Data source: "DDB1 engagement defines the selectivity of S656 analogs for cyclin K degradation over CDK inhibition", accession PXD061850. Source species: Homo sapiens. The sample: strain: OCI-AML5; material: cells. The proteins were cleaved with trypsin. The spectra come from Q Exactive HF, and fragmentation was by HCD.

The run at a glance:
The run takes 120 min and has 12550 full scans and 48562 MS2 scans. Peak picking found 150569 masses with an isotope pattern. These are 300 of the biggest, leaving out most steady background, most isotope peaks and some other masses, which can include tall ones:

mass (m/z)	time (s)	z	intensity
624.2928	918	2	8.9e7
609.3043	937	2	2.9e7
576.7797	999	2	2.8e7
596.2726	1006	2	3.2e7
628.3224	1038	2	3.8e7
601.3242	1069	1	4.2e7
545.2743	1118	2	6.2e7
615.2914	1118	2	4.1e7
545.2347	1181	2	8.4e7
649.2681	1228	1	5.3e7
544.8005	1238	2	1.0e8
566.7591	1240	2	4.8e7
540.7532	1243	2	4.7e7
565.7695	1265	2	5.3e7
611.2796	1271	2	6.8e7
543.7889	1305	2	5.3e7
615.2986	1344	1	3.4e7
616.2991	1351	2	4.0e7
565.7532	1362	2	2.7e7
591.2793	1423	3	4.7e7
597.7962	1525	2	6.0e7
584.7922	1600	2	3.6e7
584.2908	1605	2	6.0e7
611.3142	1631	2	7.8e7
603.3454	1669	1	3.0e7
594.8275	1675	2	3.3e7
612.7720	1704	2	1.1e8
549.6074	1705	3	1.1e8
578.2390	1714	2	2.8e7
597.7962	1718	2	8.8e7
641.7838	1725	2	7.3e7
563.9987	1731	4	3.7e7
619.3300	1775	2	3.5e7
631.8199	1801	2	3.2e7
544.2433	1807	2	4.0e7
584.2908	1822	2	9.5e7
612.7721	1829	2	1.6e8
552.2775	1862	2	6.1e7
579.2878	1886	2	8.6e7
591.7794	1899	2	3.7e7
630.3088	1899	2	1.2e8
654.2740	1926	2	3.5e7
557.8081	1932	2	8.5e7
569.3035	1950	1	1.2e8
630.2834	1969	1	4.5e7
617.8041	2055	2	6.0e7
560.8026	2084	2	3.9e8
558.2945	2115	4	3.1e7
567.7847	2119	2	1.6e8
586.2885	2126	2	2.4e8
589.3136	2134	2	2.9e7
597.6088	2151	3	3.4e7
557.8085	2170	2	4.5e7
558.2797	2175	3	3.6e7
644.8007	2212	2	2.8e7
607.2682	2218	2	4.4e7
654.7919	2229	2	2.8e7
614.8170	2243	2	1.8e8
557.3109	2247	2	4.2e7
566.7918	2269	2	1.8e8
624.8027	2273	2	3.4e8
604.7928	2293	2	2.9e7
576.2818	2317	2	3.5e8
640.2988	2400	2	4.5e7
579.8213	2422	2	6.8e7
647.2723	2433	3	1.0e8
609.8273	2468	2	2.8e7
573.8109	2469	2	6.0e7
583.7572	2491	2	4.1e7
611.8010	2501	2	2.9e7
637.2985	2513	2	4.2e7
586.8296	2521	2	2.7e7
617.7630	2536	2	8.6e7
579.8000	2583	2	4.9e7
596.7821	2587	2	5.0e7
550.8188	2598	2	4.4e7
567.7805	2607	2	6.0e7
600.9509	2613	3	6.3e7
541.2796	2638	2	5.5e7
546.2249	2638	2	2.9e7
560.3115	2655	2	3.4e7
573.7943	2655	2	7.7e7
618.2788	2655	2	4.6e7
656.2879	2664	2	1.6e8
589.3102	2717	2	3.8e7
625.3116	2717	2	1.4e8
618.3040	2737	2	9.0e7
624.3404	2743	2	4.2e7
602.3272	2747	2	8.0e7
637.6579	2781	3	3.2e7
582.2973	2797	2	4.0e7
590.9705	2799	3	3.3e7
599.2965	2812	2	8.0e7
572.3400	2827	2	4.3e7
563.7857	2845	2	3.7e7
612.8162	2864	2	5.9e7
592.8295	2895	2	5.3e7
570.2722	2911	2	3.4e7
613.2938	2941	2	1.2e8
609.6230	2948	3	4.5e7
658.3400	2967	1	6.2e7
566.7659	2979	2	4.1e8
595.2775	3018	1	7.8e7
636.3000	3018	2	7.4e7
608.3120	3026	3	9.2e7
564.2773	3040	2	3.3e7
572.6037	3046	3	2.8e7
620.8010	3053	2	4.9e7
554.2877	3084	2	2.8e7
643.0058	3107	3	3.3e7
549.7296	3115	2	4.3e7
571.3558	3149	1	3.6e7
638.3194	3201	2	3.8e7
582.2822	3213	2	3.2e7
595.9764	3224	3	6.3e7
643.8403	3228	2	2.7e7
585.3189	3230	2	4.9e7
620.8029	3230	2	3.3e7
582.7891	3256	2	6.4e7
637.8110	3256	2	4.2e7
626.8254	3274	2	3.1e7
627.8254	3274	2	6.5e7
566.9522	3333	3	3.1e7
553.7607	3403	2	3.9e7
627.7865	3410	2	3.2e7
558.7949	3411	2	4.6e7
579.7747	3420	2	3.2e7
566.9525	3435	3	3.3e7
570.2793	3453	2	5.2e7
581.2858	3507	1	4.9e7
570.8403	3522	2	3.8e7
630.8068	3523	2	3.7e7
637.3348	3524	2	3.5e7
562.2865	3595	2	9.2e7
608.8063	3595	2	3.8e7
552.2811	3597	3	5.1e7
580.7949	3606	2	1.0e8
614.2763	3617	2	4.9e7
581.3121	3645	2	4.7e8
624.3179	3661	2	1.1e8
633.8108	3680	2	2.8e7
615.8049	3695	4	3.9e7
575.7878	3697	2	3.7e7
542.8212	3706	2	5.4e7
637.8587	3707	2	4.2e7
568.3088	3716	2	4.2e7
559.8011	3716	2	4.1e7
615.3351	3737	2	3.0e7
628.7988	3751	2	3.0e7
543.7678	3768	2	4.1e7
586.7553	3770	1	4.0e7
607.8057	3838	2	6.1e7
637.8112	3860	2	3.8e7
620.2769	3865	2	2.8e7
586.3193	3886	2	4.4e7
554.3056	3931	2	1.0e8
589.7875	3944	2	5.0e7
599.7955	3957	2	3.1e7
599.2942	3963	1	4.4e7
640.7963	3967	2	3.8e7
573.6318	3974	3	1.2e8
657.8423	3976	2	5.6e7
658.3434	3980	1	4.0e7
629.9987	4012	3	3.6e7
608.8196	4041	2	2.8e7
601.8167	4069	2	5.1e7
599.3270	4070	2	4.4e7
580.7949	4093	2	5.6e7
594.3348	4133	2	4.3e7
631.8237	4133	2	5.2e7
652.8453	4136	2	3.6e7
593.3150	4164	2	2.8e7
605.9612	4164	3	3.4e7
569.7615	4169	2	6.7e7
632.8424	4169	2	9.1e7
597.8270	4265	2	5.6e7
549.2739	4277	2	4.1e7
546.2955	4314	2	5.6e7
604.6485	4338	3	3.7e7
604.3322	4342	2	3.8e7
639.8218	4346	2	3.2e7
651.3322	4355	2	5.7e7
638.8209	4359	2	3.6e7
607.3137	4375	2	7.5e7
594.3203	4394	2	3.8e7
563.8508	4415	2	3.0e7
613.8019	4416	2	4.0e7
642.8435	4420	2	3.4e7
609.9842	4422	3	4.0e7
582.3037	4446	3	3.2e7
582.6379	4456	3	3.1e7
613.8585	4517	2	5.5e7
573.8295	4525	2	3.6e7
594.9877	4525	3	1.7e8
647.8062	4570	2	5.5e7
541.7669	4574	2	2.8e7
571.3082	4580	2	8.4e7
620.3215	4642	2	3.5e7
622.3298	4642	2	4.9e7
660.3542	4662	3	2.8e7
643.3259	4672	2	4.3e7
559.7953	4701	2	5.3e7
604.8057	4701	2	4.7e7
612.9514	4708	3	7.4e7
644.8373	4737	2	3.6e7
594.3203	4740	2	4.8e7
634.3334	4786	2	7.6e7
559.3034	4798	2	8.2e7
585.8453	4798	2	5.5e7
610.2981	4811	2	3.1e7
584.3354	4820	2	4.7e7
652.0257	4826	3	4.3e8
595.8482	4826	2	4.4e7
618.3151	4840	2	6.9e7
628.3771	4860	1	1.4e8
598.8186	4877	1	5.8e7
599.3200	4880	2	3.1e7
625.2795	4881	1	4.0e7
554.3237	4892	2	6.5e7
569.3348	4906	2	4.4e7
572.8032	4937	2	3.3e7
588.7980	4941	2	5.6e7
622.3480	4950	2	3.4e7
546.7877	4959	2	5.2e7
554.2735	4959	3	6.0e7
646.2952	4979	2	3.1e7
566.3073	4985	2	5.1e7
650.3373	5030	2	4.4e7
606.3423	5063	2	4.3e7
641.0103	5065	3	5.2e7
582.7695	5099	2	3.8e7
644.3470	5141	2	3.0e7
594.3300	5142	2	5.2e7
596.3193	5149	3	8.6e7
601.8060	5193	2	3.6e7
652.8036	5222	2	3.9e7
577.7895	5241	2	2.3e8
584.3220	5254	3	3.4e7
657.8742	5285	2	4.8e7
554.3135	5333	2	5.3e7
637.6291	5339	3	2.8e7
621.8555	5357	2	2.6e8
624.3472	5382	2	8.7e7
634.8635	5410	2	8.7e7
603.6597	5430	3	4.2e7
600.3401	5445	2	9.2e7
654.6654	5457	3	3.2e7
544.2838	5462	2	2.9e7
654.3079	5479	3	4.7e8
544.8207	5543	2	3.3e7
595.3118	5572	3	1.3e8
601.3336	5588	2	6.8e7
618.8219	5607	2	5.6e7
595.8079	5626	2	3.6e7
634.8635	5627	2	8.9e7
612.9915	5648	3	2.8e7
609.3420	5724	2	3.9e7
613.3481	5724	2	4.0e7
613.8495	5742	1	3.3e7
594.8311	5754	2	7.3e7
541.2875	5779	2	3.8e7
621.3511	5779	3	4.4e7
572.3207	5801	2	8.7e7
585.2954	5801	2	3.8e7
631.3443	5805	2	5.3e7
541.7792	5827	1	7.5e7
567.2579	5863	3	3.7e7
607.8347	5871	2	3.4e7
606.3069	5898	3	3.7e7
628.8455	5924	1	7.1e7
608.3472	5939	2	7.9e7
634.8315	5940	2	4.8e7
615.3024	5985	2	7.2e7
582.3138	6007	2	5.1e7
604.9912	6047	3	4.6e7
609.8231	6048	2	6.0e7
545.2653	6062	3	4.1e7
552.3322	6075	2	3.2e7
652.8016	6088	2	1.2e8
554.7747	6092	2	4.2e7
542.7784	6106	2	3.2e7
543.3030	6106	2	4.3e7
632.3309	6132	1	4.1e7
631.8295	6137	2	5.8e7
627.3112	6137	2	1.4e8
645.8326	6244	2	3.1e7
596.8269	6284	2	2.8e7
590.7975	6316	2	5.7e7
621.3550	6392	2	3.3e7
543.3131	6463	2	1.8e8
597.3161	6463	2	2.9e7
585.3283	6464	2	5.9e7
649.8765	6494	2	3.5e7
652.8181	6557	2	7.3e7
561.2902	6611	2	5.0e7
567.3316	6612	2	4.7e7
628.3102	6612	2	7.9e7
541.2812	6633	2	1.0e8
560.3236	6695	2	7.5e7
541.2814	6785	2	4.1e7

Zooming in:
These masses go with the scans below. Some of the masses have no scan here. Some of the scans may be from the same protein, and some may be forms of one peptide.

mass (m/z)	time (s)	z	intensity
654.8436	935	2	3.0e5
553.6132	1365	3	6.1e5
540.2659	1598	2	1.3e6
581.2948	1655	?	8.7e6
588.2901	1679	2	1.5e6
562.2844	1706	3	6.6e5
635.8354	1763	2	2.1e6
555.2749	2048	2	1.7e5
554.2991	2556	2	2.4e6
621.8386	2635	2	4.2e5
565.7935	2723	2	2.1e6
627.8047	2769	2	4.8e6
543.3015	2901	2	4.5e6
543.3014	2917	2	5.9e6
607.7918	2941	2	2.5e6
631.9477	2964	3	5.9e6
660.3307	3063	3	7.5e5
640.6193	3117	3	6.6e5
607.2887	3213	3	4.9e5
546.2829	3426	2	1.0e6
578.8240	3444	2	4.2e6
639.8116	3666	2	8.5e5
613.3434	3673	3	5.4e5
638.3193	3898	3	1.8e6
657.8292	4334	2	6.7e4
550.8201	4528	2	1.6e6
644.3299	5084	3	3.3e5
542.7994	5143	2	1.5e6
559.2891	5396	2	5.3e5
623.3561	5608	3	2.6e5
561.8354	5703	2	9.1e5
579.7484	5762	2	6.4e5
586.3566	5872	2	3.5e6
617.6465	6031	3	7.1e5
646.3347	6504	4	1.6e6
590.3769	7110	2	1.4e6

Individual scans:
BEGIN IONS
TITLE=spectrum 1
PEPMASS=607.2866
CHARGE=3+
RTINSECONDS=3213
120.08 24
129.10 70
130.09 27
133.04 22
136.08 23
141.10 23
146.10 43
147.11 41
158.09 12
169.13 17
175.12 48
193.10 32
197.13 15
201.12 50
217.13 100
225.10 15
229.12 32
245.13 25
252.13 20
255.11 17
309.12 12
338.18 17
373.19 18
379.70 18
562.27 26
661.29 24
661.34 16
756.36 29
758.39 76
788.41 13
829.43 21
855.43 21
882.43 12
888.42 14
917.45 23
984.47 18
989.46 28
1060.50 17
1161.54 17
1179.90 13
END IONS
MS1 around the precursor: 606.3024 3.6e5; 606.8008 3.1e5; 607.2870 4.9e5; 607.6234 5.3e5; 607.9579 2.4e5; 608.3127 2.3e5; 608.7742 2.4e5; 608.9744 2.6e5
Rank 1: [Delta:H(2)C(2)]-AFQNTATAC[Carbamidomethyl]APVSHYR (0.90)
Peak annotations: 217.13 is a(2) | 758.39 is y(6) | 175.12 is y(1) | 989.46 is y(8) | 562.27 is y(4) | 245.13 is b(2) | 120.08 is imm. F | 136.08 is imm. Y | 133.04 is imm. C(cam) | 829.43 is y(7) | 379.70 is y(6)++ | 373.19 is b(3) | 338.18 is y(2) | 169.13 is int. PV-CO | 1060.50 is y(9) | 1161.54 is y(10) | 661.34 is y(5) | 197.13 is int. PV | 225.10 is int. SH | 158.09 is y(1)-NH3

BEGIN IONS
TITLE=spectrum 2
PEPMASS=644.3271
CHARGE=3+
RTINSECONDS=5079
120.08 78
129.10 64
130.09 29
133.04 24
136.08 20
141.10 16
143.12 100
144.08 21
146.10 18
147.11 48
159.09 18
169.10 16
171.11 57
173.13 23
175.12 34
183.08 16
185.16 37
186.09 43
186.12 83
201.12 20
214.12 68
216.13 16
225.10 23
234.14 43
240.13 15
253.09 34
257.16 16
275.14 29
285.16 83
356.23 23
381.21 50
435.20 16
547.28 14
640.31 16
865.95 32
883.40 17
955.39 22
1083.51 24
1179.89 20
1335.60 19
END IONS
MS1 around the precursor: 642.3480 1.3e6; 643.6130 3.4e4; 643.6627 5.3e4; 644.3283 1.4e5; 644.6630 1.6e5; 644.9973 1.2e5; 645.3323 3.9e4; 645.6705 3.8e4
Rank 1: VANVIVDHSLQDC[Carbamidomethyl]VFSK (0.99)
Peak annotations: 143.12 is a(2) | 285.16 is b(3) | 186.12 is int. NV-CO | 120.08 is imm. F | 214.12 is int. NV | 129.10 is y(1)-H2O | 171.11 is b(2) | 381.21 is y(3) | 147.11 is y(1) | 186.09 is int. AN | 234.14 is y(2) | 253.09 is int. DH | 130.09 is y(1)-NH3 | 133.04 is imm. C(cam) | 1083.51 is y(9) | 173.13 is int. SL-CO | 225.10 is int. HS | 201.12 is int. SL | 1335.60 is y(11) | 883.40 is y(7) | 257.16 is a(3) | 640.31 is y(5) | 216.13 is y(2)-H2O

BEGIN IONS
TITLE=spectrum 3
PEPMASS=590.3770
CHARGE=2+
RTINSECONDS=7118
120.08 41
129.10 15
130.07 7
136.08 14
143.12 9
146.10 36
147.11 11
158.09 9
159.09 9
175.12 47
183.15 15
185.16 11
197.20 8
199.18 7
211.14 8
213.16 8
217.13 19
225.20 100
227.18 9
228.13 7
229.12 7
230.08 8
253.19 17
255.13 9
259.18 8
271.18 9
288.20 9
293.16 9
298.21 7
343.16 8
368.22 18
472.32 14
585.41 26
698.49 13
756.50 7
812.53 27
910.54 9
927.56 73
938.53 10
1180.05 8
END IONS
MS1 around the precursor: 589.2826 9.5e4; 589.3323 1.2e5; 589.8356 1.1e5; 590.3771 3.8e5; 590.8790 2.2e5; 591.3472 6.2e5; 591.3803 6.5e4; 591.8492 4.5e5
Rank 1: [Delta:H(2)C(2)]-LLDNLLALIR (0.80)
Peak annotations: 225.20 is a(2) | 927.56 is y(8) | 175.12 is y(1) | 812.53 is y(7) | 585.41 is y(5) | 368.22 is b(3) | 253.19 is b(2) | 472.32 is y(4) | 698.49 is y(6) | 271.18 is y(2)-NH3 | 910.54 is y(8)-NH3 | 227.18 is int. LL | 288.20 is y(2) | 158.09 is y(1)-NH3 | 230.08 is int. DN | 343.16 is int. LDN | 199.18 is int. LL-CO | 229.12 is int. LD | 228.13 is int. NL | 298.21 is int. LLA

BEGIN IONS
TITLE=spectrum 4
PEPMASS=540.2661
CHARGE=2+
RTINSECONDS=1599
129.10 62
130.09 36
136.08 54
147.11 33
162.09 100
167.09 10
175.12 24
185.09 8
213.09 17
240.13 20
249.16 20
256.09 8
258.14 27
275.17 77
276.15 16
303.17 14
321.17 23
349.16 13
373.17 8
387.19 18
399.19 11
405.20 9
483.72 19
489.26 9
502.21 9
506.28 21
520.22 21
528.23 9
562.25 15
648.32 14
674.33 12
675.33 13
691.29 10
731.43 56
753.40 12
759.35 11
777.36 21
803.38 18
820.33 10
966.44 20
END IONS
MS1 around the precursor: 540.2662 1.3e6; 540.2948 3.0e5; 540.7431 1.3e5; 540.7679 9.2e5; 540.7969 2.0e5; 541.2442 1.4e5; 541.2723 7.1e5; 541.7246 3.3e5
Rank 1: unidentified

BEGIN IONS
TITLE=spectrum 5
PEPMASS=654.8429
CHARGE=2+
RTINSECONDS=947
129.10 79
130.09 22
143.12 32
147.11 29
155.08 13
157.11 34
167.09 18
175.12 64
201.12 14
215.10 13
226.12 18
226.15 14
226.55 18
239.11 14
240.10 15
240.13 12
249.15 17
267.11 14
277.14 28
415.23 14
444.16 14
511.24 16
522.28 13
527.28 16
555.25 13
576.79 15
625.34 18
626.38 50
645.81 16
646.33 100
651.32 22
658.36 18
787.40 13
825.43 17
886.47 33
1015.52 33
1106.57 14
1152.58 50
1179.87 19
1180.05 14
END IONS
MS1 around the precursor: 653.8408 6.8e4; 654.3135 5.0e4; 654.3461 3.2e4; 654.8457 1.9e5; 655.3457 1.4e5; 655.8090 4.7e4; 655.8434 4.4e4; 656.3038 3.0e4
Rank 1: RHEVEQQNIR (0.99)
Peak annotations: 646.33 is precursor-NH3++ | 175.12 is y(1) | 1152.58 is y(9) | 157.11 is y(1)-H2O | 886.47 is y(7) | 1015.52 is y(8) | 277.14 is b(2)-NH3 | 651.32 is b(5) | 658.36 is y(5) | 511.24 is b(8)++ | 576.79 is y(9)++ | 239.11 is int. HE-CO | 267.11 is int. HE | 787.40 is y(6) | 522.28 is b(4)

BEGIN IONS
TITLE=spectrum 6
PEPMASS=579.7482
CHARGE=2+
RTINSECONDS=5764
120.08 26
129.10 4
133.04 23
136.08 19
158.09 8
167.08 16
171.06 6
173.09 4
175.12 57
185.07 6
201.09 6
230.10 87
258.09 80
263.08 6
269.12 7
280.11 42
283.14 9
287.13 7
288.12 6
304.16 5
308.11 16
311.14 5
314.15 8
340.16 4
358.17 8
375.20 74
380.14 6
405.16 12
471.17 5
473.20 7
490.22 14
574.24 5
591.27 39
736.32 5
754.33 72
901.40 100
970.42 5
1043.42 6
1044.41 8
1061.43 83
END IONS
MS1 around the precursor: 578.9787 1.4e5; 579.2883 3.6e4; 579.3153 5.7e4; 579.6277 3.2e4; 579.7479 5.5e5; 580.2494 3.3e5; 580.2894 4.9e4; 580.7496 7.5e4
Rank 1: PC[Carbamidomethyl]FYTDAER (0.99)
Peak annotations: 901.40 is y(7) | 230.10 is a(2) | 1061.43 is y(8) | 258.09 is b(2) | 375.20 is y(3) | 754.33 is y(6) | 175.12 is y(1) | 280.11 is int. C[Carbamidomethyl]F-CO | 591.27 is y(5) | 120.08 is imm. F | 133.04 is imm. C(cam) | 136.08 is imm. Y | 308.11 is int. C[Carbamidomethyl]F | 490.22 is y(4) | 405.16 is b(3) | 283.14 is int. FY-CO | 358.17 is y(3)-NH3 | 158.09 is y(1)-NH3 | 1044.41 is y(8)-NH3 | 473.20 is y(4)-NH3 | 287.13 is y(2)-NH3 | 1043.42 is y(8)-H2O | 288.12 is int. TDA | 380.14 is int. YTD | 201.09 is int. AE | 311.14 is int. FY | 471.17 is int. C[Carbamidomethyl]FY | 574.24 is y(5)-NH3 | 736.32 is y(6)-H2O | 304.16 is y(2) | 173.09 is int. AE-CO

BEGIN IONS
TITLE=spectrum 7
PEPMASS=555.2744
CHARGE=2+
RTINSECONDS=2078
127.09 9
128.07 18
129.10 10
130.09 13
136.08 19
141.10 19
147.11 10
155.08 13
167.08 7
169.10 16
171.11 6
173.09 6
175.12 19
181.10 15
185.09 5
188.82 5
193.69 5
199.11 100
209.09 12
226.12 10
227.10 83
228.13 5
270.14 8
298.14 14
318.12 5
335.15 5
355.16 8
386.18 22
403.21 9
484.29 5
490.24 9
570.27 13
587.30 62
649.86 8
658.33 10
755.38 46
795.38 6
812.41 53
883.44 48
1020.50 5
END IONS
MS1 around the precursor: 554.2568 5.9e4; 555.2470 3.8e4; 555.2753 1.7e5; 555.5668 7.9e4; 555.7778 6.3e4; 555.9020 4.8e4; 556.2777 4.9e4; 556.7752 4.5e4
Rank 1: [Delta:H(2)C(2)]-EAAGPAPSPMR (0.90)
Peak annotations: 199.11 is a(2) | 227.10 is b(2) | 587.30 is y(5) | 812.41 is y(8) | 883.44 is y(9) | 755.38 is y(7) | 386.18 is y(3)-NH3 | 141.10 is int. PA-CO | 175.12 is y(1) | 128.07 is a(1) | 169.10 is int. PA | 298.14 is b(3) | 570.27 is y(5)-NH3 | 155.08 is int. GP | 209.09 is b(2)-H2O | 658.33 is y(6) | 226.12 is int. AGP | 127.09 is int. GP-CO | 403.21 is y(3) | 490.24 is y(4) | 270.14 is a(3) | 355.16 is b(4) | 167.08 is int. PS-H2O | 795.38 is y(8)-NH3 | 185.09 is int. PS

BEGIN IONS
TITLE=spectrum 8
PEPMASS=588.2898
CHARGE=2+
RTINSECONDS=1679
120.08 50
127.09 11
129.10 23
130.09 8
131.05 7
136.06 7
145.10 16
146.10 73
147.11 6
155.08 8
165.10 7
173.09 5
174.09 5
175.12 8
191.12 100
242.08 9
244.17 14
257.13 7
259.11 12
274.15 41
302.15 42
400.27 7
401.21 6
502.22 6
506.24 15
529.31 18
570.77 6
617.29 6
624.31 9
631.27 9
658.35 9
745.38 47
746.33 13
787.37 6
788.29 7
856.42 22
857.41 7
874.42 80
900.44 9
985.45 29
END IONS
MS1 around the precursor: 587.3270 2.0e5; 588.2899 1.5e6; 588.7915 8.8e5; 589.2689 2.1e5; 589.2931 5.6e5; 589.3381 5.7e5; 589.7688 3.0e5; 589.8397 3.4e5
Rank 1: [Delta:H(2)C(2)]-FQESEERPK (0.80)
Peak annotations: 874.42 is y(7) | 146.10 is a(1) | 120.08 is imm. F | 745.38 is y(6) | 302.15 is b(2) | 274.15 is a(2) | 985.45 is y(8)-NH3 | 129.10 is y(1)-H2O | 856.42 is y(7)-H2O | 529.31 is y(4) | 244.17 is y(2) | 658.35 is y(5) | 130.09 is y(1)-NH3 | 400.27 is y(3) | 147.11 is y(1) | 502.22 is int. SEER | 174.09 is b(1)

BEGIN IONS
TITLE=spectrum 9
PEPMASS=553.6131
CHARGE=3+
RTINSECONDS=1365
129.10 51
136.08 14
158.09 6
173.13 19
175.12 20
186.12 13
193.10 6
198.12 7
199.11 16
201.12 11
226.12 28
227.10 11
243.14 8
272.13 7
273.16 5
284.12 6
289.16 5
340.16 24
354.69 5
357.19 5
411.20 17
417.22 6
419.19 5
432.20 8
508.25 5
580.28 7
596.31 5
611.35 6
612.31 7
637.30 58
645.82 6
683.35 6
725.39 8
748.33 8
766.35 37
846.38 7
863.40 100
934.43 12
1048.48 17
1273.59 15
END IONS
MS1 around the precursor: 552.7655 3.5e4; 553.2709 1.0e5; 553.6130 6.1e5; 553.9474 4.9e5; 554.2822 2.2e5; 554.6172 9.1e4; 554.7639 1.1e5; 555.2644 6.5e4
Rank 1: LSGKPQNAPEGYQNR (0.99)
Peak annotations: 863.40 is y(7) | 637.30 is y(5) | 766.35 is y(6) | 226.12 is int. PQ | 340.16 is int. PQN | 175.12 is y(1) | 173.13 is a(2) | 411.20 is int. PQNA | 1048.48 is y(9) | 199.11 is int. PE-CO | 1273.59 is y(11) | 136.08 is imm. Y | 186.12 is int. GK | 934.43 is y(8) | 201.12 is b(2) | 227.10 is int. PE | 432.20 is y(7)++ | 748.33 is y(6)-H2O | 725.39 is b(7) | 580.28 is y(4) | 846.38 is y(7)-NH3 | 198.12 is int. PQ-CO | 272.13 is y(2)-NH3 | 417.22 is y(3) | 158.09 is y(1)-NH3 | 611.35 is b(6) | 284.12 is int. PEG | 354.69 is b(7)-NH3++ | 273.16 is int. SGK | 508.25 is int. PQNAP | 289.16 is y(2)

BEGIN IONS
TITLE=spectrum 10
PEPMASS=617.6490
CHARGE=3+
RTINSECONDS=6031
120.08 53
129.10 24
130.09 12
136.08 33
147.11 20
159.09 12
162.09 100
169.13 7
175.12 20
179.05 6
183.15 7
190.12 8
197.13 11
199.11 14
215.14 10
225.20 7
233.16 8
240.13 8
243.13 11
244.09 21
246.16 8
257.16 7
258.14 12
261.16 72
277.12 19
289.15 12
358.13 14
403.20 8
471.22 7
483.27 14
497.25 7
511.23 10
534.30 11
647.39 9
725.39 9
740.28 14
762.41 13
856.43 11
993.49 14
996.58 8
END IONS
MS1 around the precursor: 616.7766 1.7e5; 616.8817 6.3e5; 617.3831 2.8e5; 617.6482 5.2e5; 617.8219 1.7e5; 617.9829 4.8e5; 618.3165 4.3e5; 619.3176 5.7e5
Rank 1: [Delta:H(2)C(2)]-VYNENLVHMIEHAQK (0.85)
Peak annotations: 261.16 is a(2) | 136.08 is imm. Y | 129.10 is y(1)-H2O | 147.11 is y(1) | 993.49 is y(8) | 358.13 is int. NEN | 483.27 is y(4) | 289.15 is b(2) | 258.14 is y(2)-NH3 | 130.09 is y(1)-NH3 | 856.43 is y(7) | 511.23 is int. HMIE | 725.39 is y(6) | 403.20 is b(3) | 257.16 is y(2)-H2O | 471.22 is int. NENL | 497.25 is y(8)++

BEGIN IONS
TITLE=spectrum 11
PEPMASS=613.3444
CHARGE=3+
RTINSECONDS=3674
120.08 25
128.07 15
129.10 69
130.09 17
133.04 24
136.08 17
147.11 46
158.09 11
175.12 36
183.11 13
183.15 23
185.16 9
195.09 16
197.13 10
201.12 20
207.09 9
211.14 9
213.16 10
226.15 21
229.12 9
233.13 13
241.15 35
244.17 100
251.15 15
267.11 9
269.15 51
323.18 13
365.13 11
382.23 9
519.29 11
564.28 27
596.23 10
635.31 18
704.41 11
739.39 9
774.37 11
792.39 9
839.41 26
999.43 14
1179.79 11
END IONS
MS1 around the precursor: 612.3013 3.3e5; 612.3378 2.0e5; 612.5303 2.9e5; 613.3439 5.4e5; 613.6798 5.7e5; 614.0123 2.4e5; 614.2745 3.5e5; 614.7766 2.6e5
Rank 1: [Delta:H(2)C(2)]-IELHGKPIEVEHSVPK (0.40)
Peak annotations: 244.17 is y(2) | 129.10 is y(1)-H2O | 269.15 is b(2) | 147.11 is y(1) | 241.15 is a(2) | 226.15 is y(2)-H2O | 130.09 is y(1)-NH3 | 323.18 is int. HGK | 704.41 is b(6) | 519.29 is b(4) | 382.23 is b(3) | 739.39 is b(13)-H2O++

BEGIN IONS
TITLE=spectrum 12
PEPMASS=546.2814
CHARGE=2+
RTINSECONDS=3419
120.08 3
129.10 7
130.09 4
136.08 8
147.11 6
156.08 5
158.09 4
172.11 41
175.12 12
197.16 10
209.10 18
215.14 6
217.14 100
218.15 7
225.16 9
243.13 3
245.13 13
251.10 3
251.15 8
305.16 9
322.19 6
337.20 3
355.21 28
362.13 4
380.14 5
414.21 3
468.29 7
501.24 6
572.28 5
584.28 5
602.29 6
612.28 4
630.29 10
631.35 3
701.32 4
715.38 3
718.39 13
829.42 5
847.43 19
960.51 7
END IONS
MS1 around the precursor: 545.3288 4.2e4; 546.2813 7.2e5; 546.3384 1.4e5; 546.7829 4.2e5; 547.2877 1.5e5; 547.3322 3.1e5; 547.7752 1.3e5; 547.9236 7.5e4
Rank 1: MLESYLHAK (0.99)
Peak annotations: 217.14 is a(2) | 355.21 is y(3) | 847.43 is y(7) | 209.10 is int. HA | 718.39 is y(6) | 245.13 is b(2) | 136.08 is imm. Y | 251.15 is int. LH | 960.51 is y(8) | 468.29 is y(4) | 218.15 is y(2) | 129.10 is y(1)-H2O | 215.14 is int. LE-CO | 322.19 is int. LHA | 147.11 is y(1) | 501.24 is int. SYLH | 380.14 is int. ESY | 829.42 is y(7)-H2O | 362.13 is int. ESY-H2O | 130.09 is y(1)-NH3 | 243.13 is int. LE | 337.20 is y(3)-H2O | 251.10 is int. SY | 414.21 is int. YLH | 631.35 is y(5)

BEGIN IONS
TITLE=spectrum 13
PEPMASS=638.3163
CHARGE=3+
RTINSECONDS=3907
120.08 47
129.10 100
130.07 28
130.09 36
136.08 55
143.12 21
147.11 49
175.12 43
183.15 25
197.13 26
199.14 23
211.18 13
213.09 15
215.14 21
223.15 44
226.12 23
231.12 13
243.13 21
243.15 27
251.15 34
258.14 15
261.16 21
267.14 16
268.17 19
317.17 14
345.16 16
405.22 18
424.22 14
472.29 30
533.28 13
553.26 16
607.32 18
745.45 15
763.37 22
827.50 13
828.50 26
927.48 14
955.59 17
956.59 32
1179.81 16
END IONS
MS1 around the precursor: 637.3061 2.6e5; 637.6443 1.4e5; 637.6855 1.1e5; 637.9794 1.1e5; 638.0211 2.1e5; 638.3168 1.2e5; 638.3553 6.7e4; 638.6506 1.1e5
Rank 1: [Delta:H(2)C(2)]-LQHQTELENQLEYNK (0.90)
Peak annotations: 129.10 is y(1)-H2O | 136.08 is imm. Y | 147.11 is y(1) | 130.09 is y(1)-NH3 | 763.37 is b(6) | 261.16 is y(2) | 268.17 is b(2) | 405.22 is b(3) | 267.14 is b(4)++ | 553.26 is y(4) | 424.22 is y(3) | 533.28 is b(4)

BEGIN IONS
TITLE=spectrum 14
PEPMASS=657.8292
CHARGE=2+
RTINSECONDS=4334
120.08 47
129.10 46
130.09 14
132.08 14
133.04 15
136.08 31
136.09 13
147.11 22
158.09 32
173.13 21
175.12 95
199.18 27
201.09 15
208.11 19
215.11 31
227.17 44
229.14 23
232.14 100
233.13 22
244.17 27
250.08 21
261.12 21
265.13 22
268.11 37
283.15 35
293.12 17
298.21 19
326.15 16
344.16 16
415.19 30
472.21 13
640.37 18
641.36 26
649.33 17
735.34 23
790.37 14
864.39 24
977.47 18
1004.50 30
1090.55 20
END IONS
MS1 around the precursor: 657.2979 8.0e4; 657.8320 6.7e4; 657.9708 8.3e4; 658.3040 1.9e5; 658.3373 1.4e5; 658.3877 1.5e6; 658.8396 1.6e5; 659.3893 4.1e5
Rank 1: unidentified

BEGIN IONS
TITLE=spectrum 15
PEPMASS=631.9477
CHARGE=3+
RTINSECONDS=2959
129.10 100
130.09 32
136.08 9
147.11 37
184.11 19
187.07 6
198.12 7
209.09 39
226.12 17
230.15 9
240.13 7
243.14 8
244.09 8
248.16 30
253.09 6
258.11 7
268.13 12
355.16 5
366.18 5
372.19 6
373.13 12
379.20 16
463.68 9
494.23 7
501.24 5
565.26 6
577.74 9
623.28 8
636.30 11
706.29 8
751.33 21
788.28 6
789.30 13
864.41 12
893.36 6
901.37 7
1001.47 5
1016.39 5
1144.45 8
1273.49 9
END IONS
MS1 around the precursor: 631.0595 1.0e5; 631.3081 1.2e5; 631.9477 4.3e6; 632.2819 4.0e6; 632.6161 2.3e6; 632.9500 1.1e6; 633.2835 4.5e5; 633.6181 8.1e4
Rank 1: NKEDQYDHLDAADMTK (0.99)
Peak annotations: 129.10 is y(1)-H2O | 147.11 is y(1) | 130.09 is y(1)-NH3 | 248.16 is y(2) | 751.33 is y(7) | 226.12 is b(2)-NH3 | 379.20 is y(3) | 373.13 is int. EDQ | 864.41 is y(8) | 636.30 is y(6) | 136.08 is imm. Y | 230.15 is y(2)-H2O | 244.09 is int. DQ | 243.14 is b(2) | 494.23 is y(4) | 258.11 is int. DAA | 372.19 is b(3) | 187.07 is int. DA | 893.36 is b(7) | 253.09 is int. DH | 565.26 is y(5) | 1001.47 is y(9) | 366.18 is int. DHL | 501.24 is y(9)++ | 355.16 is b(3)-NH3

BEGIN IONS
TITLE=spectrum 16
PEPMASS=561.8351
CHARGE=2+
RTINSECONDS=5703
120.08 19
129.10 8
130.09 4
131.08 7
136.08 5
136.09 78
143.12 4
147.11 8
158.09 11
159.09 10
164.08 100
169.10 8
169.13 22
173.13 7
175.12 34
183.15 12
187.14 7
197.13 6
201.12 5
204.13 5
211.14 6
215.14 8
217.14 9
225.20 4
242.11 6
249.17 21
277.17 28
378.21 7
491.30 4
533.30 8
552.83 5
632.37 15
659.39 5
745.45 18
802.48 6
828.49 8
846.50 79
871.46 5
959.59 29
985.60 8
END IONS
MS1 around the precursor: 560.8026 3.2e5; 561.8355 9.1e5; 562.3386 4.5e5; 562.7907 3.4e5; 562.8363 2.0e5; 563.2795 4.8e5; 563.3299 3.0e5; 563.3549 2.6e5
Rank 1: [Delta:H(2)C(2)]-HLTIVSLASR (0.85)
Peak annotations: 164.08 is b(1) | 846.50 is y(8) | 136.09 is a(1) | 175.12 is y(1) | 959.59 is y(9) | 277.17 is b(2) | 249.17 is a(2) | 745.45 is y(7) | 632.37 is y(6) | 158.09 is y(1)-NH3 | 215.14 is int. LT | 533.30 is y(5) | 828.49 is y(8)-H2O | 187.14 is int. LT-CO | 378.21 is b(3) | 173.13 is int. SL-CO | 197.13 is int. LT-H2O | 552.83 is precursor-H2O++ | 201.12 is int. SL | 659.39 is b(6)-H2O | 491.30 is b(4)

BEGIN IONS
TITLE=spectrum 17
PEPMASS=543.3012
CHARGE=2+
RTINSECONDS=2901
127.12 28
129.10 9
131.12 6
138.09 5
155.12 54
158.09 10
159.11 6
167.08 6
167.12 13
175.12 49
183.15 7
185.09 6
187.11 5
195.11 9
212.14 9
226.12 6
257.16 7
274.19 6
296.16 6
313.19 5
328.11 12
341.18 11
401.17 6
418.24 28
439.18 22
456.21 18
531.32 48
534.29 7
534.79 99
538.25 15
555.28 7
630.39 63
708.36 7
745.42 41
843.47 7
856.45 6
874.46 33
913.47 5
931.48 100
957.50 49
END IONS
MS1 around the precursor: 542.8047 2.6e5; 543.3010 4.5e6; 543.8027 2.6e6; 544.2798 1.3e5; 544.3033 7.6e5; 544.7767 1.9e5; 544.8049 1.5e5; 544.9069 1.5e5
Rank 1: [Delta:H(2)C(2)]-KGEDVLGSVR (0.90)
Peak annotations: 931.48 is y(9) | 534.79 is precursor-NH3++ | 630.39 is y(6) | 155.12 is b(1) | 175.12 is y(1) | 531.32 is y(5) | 745.42 is y(7) | 874.46 is y(8) | 418.24 is y(4) | 127.12 is a(1) | 439.18 is b(4)-NH3 | 456.21 is b(4) | 538.25 is b(5)-NH3 | 341.18 is b(3) | 158.09 is y(1)-NH3 | 212.14 is b(2) | 195.11 is b(2)-NH3 | 257.16 is y(2)-NH3 | 555.28 is b(5) | 534.29 is precursor-H2O++ | 708.36 is b(7)-NH3 | 274.19 is y(2) | 401.17 is int. GEDV | 159.11 is int. SV-CO | 856.45 is y(8)-H2O | 913.47 is y(9)-H2O | 187.11 is int. SV | 313.19 is a(3)

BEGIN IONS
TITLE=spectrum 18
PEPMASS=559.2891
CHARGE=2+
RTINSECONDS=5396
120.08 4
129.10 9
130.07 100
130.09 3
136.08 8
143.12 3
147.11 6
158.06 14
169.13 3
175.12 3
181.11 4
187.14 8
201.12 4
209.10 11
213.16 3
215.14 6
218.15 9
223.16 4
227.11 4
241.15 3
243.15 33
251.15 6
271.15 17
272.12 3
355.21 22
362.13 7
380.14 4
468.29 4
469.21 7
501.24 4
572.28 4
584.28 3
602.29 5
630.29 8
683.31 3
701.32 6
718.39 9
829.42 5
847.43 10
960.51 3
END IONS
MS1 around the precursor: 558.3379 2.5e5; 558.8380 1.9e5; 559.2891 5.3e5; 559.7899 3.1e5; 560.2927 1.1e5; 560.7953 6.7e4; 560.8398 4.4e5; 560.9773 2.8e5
Against scan 12, the neutral mass is about 26.02 Da heavier. The peaks in common include scan 12's y(1), y(2), y(3), y(4), y(6), y(7) and y(8). Shifted by that mass: that scan's b(2) to 271.15.
Rank 1: [Delta:H(2)C(2)]-MLESYLHAK (0.90)
Peak annotations: 130.07 is a(1) | 243.15 is a(2) | 355.21 is y(3) | 271.15 is b(2) | 158.06 is b(1) | 209.10 is int. HA | 847.43 is y(7) | 129.10 is y(1)-H2O | 218.15 is y(2) | 718.39 is y(6) | 136.08 is imm. Y | 469.21 is b(4)-H2O | 362.13 is int. ESY-H2O | 251.15 is int. LH | 147.11 is y(1) | 829.42 is y(7)-H2O | 468.29 is y(4) | 181.11 is int. HA-CO | 201.12 is y(2)-NH3 | 501.24 is int. SYLH | 223.16 is int. LH-CO | 380.14 is int. ESY | 130.09 is y(1)-NH3 | 960.51 is y(8)

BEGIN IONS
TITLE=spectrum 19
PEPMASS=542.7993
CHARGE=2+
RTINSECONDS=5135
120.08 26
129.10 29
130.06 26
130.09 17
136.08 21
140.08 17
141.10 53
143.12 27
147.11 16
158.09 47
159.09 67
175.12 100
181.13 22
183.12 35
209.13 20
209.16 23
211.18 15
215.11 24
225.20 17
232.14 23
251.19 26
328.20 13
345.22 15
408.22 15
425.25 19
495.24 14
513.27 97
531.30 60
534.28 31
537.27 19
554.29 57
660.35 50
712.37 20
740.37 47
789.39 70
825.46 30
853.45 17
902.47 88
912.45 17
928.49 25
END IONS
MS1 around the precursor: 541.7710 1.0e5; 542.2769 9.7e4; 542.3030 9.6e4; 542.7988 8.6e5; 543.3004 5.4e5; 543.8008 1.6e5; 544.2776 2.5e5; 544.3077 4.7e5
Rank 1: [Delta:H(2)C(2)]-RLEEWLGR (0.90)
Peak annotations: 175.12 is y(1) | 902.47 is y(7) | 789.39 is y(6) | 159.09 is imm. W | 531.30 is y(4) | 554.29 is b(4) | 660.35 is y(5) | 158.09 is y(1)-NH3 | 740.37 is b(5) | 183.12 is b(1) | 534.28 is precursor-NH3++ | 825.46 is a(6) | 215.11 is y(2)-NH3 | 232.14 is y(2) | 712.37 is a(5) | 537.27 is b(4)-NH3 | 425.25 is b(3) | 853.45 is b(6) | 345.22 is y(3) | 408.22 is b(3)-NH3 | 328.20 is y(3)-NH3

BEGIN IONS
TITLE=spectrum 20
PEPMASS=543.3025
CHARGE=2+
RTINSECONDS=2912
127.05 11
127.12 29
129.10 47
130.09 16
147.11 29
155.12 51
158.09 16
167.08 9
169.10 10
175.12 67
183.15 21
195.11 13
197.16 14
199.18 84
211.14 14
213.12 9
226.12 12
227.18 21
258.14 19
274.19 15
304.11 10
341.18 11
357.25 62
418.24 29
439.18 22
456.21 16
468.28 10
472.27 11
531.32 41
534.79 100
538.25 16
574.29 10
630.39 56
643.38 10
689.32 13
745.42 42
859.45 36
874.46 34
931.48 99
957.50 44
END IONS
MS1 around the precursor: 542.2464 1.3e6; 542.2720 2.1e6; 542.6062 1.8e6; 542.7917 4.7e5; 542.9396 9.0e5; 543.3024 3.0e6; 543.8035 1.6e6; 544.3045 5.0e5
Same precursor as scan 17 and at about the same time. Recurring here: that scan's y(1), y(2), y(4), y(5), y(6), y(7), y(8) and y(9).
Rank 1: [Delta:H(2)C(2)]-KGEDVLGSVR (0.90)
Peak annotations: 534.79 is precursor-NH3++ | 931.48 is y(9) | 175.12 is y(1) | 630.39 is y(6) | 155.12 is b(1) | 745.42 is y(7) | 531.32 is y(5) | 874.46 is y(8) | 127.12 is a(1) | 418.24 is y(4) | 439.18 is b(4)-NH3 | 258.14 is int. LGS | 456.21 is b(4) | 538.25 is b(5)-NH3 | 158.09 is y(1)-NH3 | 274.19 is y(2) | 195.11 is b(2)-NH3 | 341.18 is b(3)

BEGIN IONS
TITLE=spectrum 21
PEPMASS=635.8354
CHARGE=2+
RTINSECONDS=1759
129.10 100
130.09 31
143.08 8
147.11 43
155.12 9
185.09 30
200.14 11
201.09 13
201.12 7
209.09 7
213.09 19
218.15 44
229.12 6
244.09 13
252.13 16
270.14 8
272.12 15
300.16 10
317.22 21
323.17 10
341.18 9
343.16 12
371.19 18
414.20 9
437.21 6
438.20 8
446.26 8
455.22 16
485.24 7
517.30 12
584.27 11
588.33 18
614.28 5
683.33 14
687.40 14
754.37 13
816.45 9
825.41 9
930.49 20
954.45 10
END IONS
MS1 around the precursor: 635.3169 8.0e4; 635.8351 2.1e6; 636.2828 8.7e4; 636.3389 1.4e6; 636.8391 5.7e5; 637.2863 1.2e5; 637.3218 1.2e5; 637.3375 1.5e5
Rank 1: [Delta:H(2)C(2)]-ADKNEVAAEVAK (0.90)
Peak annotations: 129.10 is y(1)-H2O | 218.15 is y(2) | 147.11 is y(1) | 130.09 is y(1)-NH3 | 185.09 is a(2) | 317.22 is y(3) | 930.49 is y(9) | 213.09 is b(2) | 371.19 is int. EVAA | 588.33 is y(6) | 455.22 is b(4) | 272.12 is int. AAE | 683.33 is b(6) | 687.40 is y(7) | 201.09 is int. AE | 244.09 is int. NE | 754.37 is b(7) | 343.16 is int. NEV | 517.30 is y(5) | 584.27 is b(5) | 200.14 is y(2)-H2O | 954.45 is b(9) | 300.16 is int. EVA | 323.17 is b(3)-H2O | 825.41 is b(8) | 816.45 is y(8) | 341.18 is b(3) | 414.20 is int. NEVA | 143.08 is int. AA | 446.26 is y(4) | 438.20 is b(4)-NH3 | 201.12 is y(2)-NH3 | 229.12 is int. EV | 437.21 is b(4)-H2O

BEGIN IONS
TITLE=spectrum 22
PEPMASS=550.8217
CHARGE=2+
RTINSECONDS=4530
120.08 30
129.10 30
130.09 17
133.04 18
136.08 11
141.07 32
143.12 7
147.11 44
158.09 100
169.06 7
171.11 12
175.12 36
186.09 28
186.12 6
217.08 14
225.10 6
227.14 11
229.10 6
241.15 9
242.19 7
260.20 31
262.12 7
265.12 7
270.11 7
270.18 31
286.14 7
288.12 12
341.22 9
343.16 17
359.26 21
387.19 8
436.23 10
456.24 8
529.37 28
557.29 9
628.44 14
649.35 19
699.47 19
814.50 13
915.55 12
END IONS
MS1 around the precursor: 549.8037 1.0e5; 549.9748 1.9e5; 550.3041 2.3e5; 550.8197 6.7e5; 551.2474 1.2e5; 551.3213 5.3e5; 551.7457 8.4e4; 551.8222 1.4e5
Rank 1: NATDAVGIVLK (0.99)
Peak annotations: 158.09 is a(2) | 147.11 is y(1) | 270.18 is int. VGI | 260.20 is y(2) | 129.10 is y(1)-H2O | 186.09 is b(2) | 529.37 is y(5) | 359.26 is y(3) | 699.47 is y(7) | 343.16 is int. DAVG | 130.09 is y(1)-NH3 | 217.08 is int. TD | 628.44 is y(6) | 814.50 is y(8) | 288.12 is int. ATD | 915.55 is y(9) | 171.11 is int. AV | 341.22 is int. AVGI | 387.19 is int. TDAV | 169.06 is b(2)-NH3 | 143.12 is int. AV-CO | 270.11 is b(3)-NH3 | 286.14 is int. DAV | 242.19 is y(2)-H2O

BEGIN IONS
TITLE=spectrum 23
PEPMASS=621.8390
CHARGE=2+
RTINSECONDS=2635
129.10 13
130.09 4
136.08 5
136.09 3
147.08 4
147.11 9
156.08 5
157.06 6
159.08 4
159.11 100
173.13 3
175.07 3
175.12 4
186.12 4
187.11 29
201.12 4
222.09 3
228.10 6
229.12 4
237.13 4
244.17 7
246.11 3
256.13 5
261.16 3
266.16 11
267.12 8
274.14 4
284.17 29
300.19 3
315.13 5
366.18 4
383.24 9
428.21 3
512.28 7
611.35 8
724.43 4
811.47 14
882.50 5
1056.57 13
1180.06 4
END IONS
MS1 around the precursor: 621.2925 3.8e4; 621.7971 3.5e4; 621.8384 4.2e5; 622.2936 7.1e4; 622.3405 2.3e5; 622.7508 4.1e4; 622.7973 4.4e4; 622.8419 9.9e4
Rank 1: SVSSASLVEVHK (0.99)
Peak annotations: 159.11 is a(2) | 187.11 is b(2) | 284.17 is y(2) | 811.47 is y(7) | 129.10 is y(1)-H2O | 1056.57 is y(10) | 266.16 is y(2)-H2O | 383.24 is y(3) | 147.11 is y(1) | 611.35 is y(5) | 512.28 is y(4) | 228.10 is int. SSA-H2O | 157.06 is int. SS-H2O | 882.50 is y(8) | 256.13 is b(3)-H2O | 130.09 is y(1)-NH3 | 724.43 is y(6) | 147.08 is int. SS-CO | 229.12 is int. VE | 159.08 is int. SA | 237.13 is int. VH | 201.12 is int. SL | 366.18 is int. EVH | 274.14 is b(3) | 173.13 is int. SL-CO | 175.07 is int. SS | 246.11 is int. SSA | 300.19 is int. SLV

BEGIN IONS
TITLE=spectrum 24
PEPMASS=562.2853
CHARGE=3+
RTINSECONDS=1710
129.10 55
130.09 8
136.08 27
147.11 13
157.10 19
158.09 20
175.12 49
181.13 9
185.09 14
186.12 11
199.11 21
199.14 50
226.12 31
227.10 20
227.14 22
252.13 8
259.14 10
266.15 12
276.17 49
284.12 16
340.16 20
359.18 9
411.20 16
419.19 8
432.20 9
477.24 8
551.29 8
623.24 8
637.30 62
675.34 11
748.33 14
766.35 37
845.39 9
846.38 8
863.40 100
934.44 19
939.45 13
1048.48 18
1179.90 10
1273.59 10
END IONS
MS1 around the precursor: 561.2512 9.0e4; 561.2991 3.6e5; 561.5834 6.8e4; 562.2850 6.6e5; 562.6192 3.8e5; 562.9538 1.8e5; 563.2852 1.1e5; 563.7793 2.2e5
Against scan 9, this peptide measures about 26.02 Da heavier. Shared peaks include that scan's y(1), y(5), y(6), y(7), y(7)++, y(8), y(9) and y(11). Moved by the same mass: scan 9's b(2) to 227.14.
Rank 1: [Delta:H(2)C(2)]-LSGKPQNAPEGYQNR (0.90)
Peak annotations: 863.40 is y(7) | 637.30 is y(5) | 199.14 is a(2) | 175.12 is y(1) | 766.35 is y(6) | 226.12 is int. PQ | 136.08 is imm. Y | 227.14 is b(2) | 199.11 is int. PE-CO | 340.16 is int. PQN | 227.10 is int. PE | 158.09 is y(1)-NH3 | 934.44 is y(8) | 1048.48 is y(9) | 411.20 is int. PQNA | 284.12 is int. PEG | 748.33 is y(6)-H2O | 266.15 is b(3)-H2O | 186.12 is int. GK | 1273.59 is y(11) | 432.20 is y(7)++ | 845.39 is y(7)-H2O | 846.38 is y(7)-NH3

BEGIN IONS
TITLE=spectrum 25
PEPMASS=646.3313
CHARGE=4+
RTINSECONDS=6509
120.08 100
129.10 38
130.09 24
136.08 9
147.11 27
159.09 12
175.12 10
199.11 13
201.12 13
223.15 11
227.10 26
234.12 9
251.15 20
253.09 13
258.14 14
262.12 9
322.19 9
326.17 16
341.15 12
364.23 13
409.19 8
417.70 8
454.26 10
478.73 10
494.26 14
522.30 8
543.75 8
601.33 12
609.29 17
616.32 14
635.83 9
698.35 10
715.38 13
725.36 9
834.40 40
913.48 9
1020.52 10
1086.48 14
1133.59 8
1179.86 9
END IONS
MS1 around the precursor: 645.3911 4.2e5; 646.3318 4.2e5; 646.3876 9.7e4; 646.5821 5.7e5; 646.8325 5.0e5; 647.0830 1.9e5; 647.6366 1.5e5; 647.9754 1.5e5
Rank 1: KPEVFNFSAIHLIHDPQDFAEK (0.99)
Peak annotations: 120.08 is imm. F | 834.40 is y(7) | 129.10 is y(1)-H2O | 147.11 is y(1) | 227.10 is int. PE | 130.09 is y(1)-NH3 | 251.15 is int. IH | 609.29 is y(5) | 326.17 is int. PEV | 494.26 is y(4) | 1086.48 is y(9) | 258.14 is y(2)-H2O | 364.23 is int. IHL | 199.11 is int. PE-CO | 253.09 is int. HD | 715.38 is b(6) | 601.33 is b(5) | 341.15 is int. DPQ | 223.15 is int. IH-CO | 1020.52 is b(9) | 454.26 is b(4) | 698.35 is b(6)-NH3 | 234.12 is int. FN-CO | 262.12 is int. FN | 322.19 is int. AIH | 725.36 is y(12)++ | 635.83 is b(11)++ | 409.19 is y(7)-NH3++ | 1133.59 is b(10) | 417.70 is y(7)++ | 543.75 is y(9)++

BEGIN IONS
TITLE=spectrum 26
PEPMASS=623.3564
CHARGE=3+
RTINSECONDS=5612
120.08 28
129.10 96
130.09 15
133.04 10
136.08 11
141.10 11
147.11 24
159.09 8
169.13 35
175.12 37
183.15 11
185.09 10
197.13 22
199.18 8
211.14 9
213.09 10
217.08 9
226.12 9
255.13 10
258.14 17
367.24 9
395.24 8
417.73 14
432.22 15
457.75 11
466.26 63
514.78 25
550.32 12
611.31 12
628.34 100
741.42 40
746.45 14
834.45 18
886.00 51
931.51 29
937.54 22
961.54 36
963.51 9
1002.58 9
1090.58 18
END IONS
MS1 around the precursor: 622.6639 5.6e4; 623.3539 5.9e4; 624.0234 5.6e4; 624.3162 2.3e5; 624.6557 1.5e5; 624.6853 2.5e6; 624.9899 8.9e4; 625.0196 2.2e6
Rank 1: PPLRPQQNPVLPVAGER (0.90)
Peak annotations: 628.34 is y(6) | 466.26 is b(8)++ | 886.00 is y(16)++ | 741.42 is y(7) | 175.12 is y(1) | 169.13 is int. PV-CO | 931.51 is b(8) | 514.78 is b(9)++ | 937.54 is y(9) | 197.13 is int. PV | 432.22 is y(4) | 611.31 is y(6)-NH3 | 457.75 is b(8)-NH3++ | 183.15 is int. PL-CO | 211.14 is int. PL | 367.24 is int. PLR | 226.12 is int. PQ

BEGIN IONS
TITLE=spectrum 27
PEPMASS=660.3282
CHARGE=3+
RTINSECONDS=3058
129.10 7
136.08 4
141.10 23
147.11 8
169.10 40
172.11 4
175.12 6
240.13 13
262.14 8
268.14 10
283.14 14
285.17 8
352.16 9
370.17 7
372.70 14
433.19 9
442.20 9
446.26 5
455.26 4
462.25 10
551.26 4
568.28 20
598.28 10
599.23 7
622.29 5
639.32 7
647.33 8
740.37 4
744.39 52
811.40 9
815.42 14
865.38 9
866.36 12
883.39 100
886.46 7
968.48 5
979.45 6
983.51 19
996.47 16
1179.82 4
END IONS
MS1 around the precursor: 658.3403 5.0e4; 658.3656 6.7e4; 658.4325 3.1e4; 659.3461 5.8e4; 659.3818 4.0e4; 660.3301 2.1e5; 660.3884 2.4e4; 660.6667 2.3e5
Rank 1: QRPADAEDLPAAPGQSIDK (0.90)
Peak annotations: 883.39 is b(8) | 744.39 is y(7) | 169.10 is int. PA | 141.10 is int. PA-CO | 568.28 is b(5) | 983.51 is y(10) | 996.47 is b(9) | 372.70 is y(7)++ | 283.14 is int. PGQ | 815.42 is y(8) | 240.13 is int. PAA | 866.36 is b(8)-NH3 | 598.28 is int. PGQSID | 268.14 is b(2)-NH3 | 462.25 is y(4) | 433.19 is b(8)-H2O++ | 442.20 is b(8)++ | 865.38 is b(8)-H2O | 647.33 is y(6) | 285.17 is b(2) | 262.14 is y(2) | 147.11 is y(1) | 599.23 is int. PADAED | 129.10 is y(1)-H2O | 886.46 is y(9) | 370.17 is int. PGQS | 639.32 is b(6) | 979.45 is b(9)-NH3 | 622.29 is b(6)-NH3 | 968.48 is a(9) | 551.26 is b(5)-NH3

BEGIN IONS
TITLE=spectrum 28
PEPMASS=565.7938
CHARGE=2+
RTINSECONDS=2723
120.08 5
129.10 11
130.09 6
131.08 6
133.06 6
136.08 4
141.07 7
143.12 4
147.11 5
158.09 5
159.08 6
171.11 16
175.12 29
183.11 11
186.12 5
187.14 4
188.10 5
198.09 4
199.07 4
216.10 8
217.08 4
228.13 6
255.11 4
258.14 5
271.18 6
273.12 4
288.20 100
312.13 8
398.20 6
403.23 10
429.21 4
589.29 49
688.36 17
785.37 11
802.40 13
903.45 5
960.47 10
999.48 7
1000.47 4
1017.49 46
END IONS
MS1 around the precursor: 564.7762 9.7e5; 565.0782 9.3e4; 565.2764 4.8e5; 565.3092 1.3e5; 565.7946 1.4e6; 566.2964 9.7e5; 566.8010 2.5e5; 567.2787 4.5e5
Rank 1: IGGTNVGEDIR (0.99)
Peak annotations: 288.20 is y(2) | 589.29 is y(5) | 1017.49 is y(10) | 175.12 is y(1) | 688.36 is y(6) | 171.11 is b(2) | 802.40 is y(7) | 785.37 is y(7)-NH3 | 403.23 is y(3) | 960.47 is y(9) | 216.10 is int. TN | 999.48 is y(10)-H2O | 141.07 is int. GT-H2O | 228.13 is b(3) | 131.08 is int. GT-CO | 271.18 is y(2)-NH3 | 159.08 is int. GT | 903.45 is y(8) | 158.09 is y(1)-NH3 | 188.10 is int. TN-CO | 198.09 is int. TN-H2O | 143.12 is a(2) | 273.12 is int. GTN | 255.11 is int. GTN-H2O | 1000.47 is y(10)-NH3

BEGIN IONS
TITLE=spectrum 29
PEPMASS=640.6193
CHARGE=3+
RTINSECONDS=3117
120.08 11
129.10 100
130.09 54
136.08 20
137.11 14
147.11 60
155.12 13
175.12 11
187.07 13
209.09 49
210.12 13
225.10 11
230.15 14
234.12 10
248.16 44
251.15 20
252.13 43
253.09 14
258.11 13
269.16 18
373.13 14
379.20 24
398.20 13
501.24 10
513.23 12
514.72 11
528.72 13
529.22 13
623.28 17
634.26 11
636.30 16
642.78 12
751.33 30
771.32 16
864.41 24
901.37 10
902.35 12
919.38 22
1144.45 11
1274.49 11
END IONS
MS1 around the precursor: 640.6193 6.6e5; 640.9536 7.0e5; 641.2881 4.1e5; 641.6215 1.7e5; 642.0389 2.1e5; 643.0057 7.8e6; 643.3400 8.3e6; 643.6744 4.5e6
Compared with scan 15, this peptide measures about 26.01 Da heavier. The peaks in common include that scan's y(1), y(2), y(3), y(6), y(7), y(8) and y(9)++. Shifted by that mass: scan 15's b(2) to 269.16, b(3) to 398.20, b(7) to 919.38.
Rank 1: [Delta:H(2)C(2)]-NKEDQYDHLDAADMTK (0.90)
Peak annotations: 129.10 is y(1)-H2O | 147.11 is y(1) | 130.09 is y(1)-NH3 | 248.16 is y(2) | 252.13 is b(2)-NH3 | 751.33 is y(7) | 379.20 is y(3) | 864.41 is y(8) | 919.38 is b(7) | 251.15 is b(2)-H2O | 136.08 is imm. Y | 269.16 is b(2) | 623.28 is b(5)-H2O | 771.32 is b(13)++ | 636.30 is y(6) | 230.15 is y(2)-H2O | 253.09 is int. DH | 373.13 is int. EDQ | 398.20 is b(3) | 529.22 is b(8)++ M+1 | 528.72 is b(8)++ | 258.11 is int. DAA | 187.07 is int. DA | 513.23 is b(4) | 902.35 is b(7)-NH3 | 642.78 is b(10)++ | 225.10 is int. DH-CO | 634.26 is b(10)-NH3++ | 901.37 is b(7)-H2O | 501.24 is y(9)++

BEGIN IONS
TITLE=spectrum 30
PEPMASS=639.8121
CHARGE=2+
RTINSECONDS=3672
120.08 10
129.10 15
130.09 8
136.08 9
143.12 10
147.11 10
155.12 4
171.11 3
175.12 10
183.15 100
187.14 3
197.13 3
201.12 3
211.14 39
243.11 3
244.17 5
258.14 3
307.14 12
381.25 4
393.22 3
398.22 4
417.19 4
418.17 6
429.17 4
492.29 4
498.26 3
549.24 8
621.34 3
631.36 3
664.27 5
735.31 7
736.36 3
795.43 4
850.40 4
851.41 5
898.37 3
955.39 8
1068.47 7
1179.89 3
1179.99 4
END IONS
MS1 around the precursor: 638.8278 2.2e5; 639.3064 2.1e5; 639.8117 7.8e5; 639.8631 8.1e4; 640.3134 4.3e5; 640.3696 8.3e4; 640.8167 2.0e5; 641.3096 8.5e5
Rank 1: [Delta:H(2)C(2)]-ALLGYADNQC[Carbamidomethyl]K (0.85)
Peak annotations: 183.15 is a(2) | 211.14 is b(2) | 129.10 is y(1)-H2O | 307.14 is y(2) | 147.11 is y(1) | 143.12 is int. LG-CO | 136.08 is imm. Y | 549.24 is y(4) | 955.39 is y(8) | 130.09 is y(1)-NH3 | 1068.47 is y(9) | 735.31 is y(6) | 418.17 is y(3)-NH3 | 664.27 is y(5) | 429.17 is int. ADNQ | 381.25 is b(4) | 417.19 is y(3)-H2O | 898.37 is y(7) | 243.11 is int. NQ | 171.11 is int. LG

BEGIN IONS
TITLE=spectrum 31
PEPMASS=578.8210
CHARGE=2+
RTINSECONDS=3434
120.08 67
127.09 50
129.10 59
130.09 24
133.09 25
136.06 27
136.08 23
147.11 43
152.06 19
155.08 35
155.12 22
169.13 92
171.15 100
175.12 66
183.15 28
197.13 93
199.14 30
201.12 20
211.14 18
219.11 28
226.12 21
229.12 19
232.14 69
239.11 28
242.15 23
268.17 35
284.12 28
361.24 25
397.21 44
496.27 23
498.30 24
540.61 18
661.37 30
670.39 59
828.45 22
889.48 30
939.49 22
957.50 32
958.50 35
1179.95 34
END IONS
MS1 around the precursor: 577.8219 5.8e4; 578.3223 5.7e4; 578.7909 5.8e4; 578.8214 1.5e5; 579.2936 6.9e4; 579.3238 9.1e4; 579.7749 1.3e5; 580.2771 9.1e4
Rank 1: [Delta:H(2)C(2)]-LGAEVYHTLK (0.90)
Peak annotations: 197.13 is b(2) | 169.13 is a(2) | 129.10 is y(1)-H2O | 397.21 is b(4) | 147.11 is y(1) | 268.17 is b(3) | 661.37 is y(5) | 889.48 is y(7) | 361.24 is y(3) | 498.30 is y(4) | 130.09 is y(1)-NH3 | 136.08 is imm. Y | 496.27 is b(5)

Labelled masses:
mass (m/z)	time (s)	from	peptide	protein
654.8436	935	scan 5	RHEVEQQNIR	TAOK3
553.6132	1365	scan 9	LSGKPQNAPEGYQNR	CDC20
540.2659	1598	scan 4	unassigned	-
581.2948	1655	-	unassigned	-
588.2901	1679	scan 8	[Delta:H(2)C(2)]-FQESEERPK (uncertain)	HSPA4, if the peptide is right
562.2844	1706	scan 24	[Delta:H(2)C(2)]-LSGKPQNAPEGYQNR	CDC20
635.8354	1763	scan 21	[Delta:H(2)C(2)]-ADKNEVAAEVAK	MARS1
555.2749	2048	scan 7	[Delta:H(2)C(2)]-EAAGPAPSPMR	CDC20
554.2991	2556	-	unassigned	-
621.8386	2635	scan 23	SVSSASLVEVHK	HSPA4
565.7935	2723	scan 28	IGGTNVGEDIR	EIF4A3
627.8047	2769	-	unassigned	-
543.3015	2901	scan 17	[Delta:H(2)C(2)]-KGEDVLGSVR	MARS1
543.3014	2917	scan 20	[Delta:H(2)C(2)]-KGEDVLGSVR	MARS1
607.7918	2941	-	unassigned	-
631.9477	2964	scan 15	NKEDQYDHLDAADMTK	HSPA4
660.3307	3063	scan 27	QRPADAEDLPAAPGQSIDK	METTL13
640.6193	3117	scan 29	[Delta:H(2)C(2)]-NKEDQYDHLDAADMTK	HSPA4
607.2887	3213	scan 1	[Delta:H(2)C(2)]-AFQNTATAC[Carbamidomethyl]APVSHYR	PHAX
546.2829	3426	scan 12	MLESYLHAK	CARM1
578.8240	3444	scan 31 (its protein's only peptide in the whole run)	[Delta:H(2)C(2)]-LGAEVYHTLK	ENO2 (rests on one peptide)
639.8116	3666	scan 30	[Delta:H(2)C(2)]-ALLGYADNQC[Carbamidomethyl]K	GLOD4
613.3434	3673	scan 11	[Delta:H(2)C(2)]-IELHGKPIEVEHSVPK (only a guess)	IGF2BP3, if the peptide is right
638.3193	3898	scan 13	[Delta:H(2)C(2)]-LQHQTELENQLEYNK	TAOK3
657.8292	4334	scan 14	unassigned	-
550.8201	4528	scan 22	NATDAVGIVLK	DAP3
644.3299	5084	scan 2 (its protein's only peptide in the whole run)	VANVIVDHSLQDC[Carbamidomethyl]VFSK	MIF4GD (rests on one peptide)
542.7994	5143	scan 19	[Delta:H(2)C(2)]-RLEEWLGR	MARS1
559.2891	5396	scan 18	[Delta:H(2)C(2)]-MLESYLHAK	CARM1
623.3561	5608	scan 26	PPLRPQQNPVLPVAGER	MARS1
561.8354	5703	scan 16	[Delta:H(2)C(2)]-HLTIVSLASR	COPS7B
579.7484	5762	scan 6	PC[Carbamidomethyl]FYTDAER	HSPA4
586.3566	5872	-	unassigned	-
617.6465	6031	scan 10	[Delta:H(2)C(2)]-VYNENLVHMIEHAQK	BCAS2
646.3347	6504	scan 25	KPEVFNFSAIHLIHDPQDFAEK	SDAD1
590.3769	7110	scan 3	[Delta:H(2)C(2)]-LLDNLLALIR (uncertain)	XPO5, if the peptide is right

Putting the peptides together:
- Scans 5 and 13: 2 peptides of Serine/threonine-protein kinase TAO3 (TAOK3, Q9H2K8). These scans cover residues 623-632 and 677-691 of its 898 residues.
- Scans 6, 15, 23 and 29: 3 peptides of Heat shock 70 kDa protein 4 (HSPA4, P34932). These scans cover residues 145-153, 491-502 and 718-733 of its 840 residues. Scan 8 may belong here too.
- Scans 7, 9 and 24: 2 peptides of Cell division cycle protein 20 homolog (CDC20, Q12834). These scans cover residues 34-44 and 133-147 of its 499 residues.
- Scans 17, 19, 20, 21 and 26: 4 peptides of Methionine--tRNA ligase, cytoplasmic (MARS1, P56192). These scans cover residues 109-118, 248-264, 460-467 and 864-875 of its 900 residues.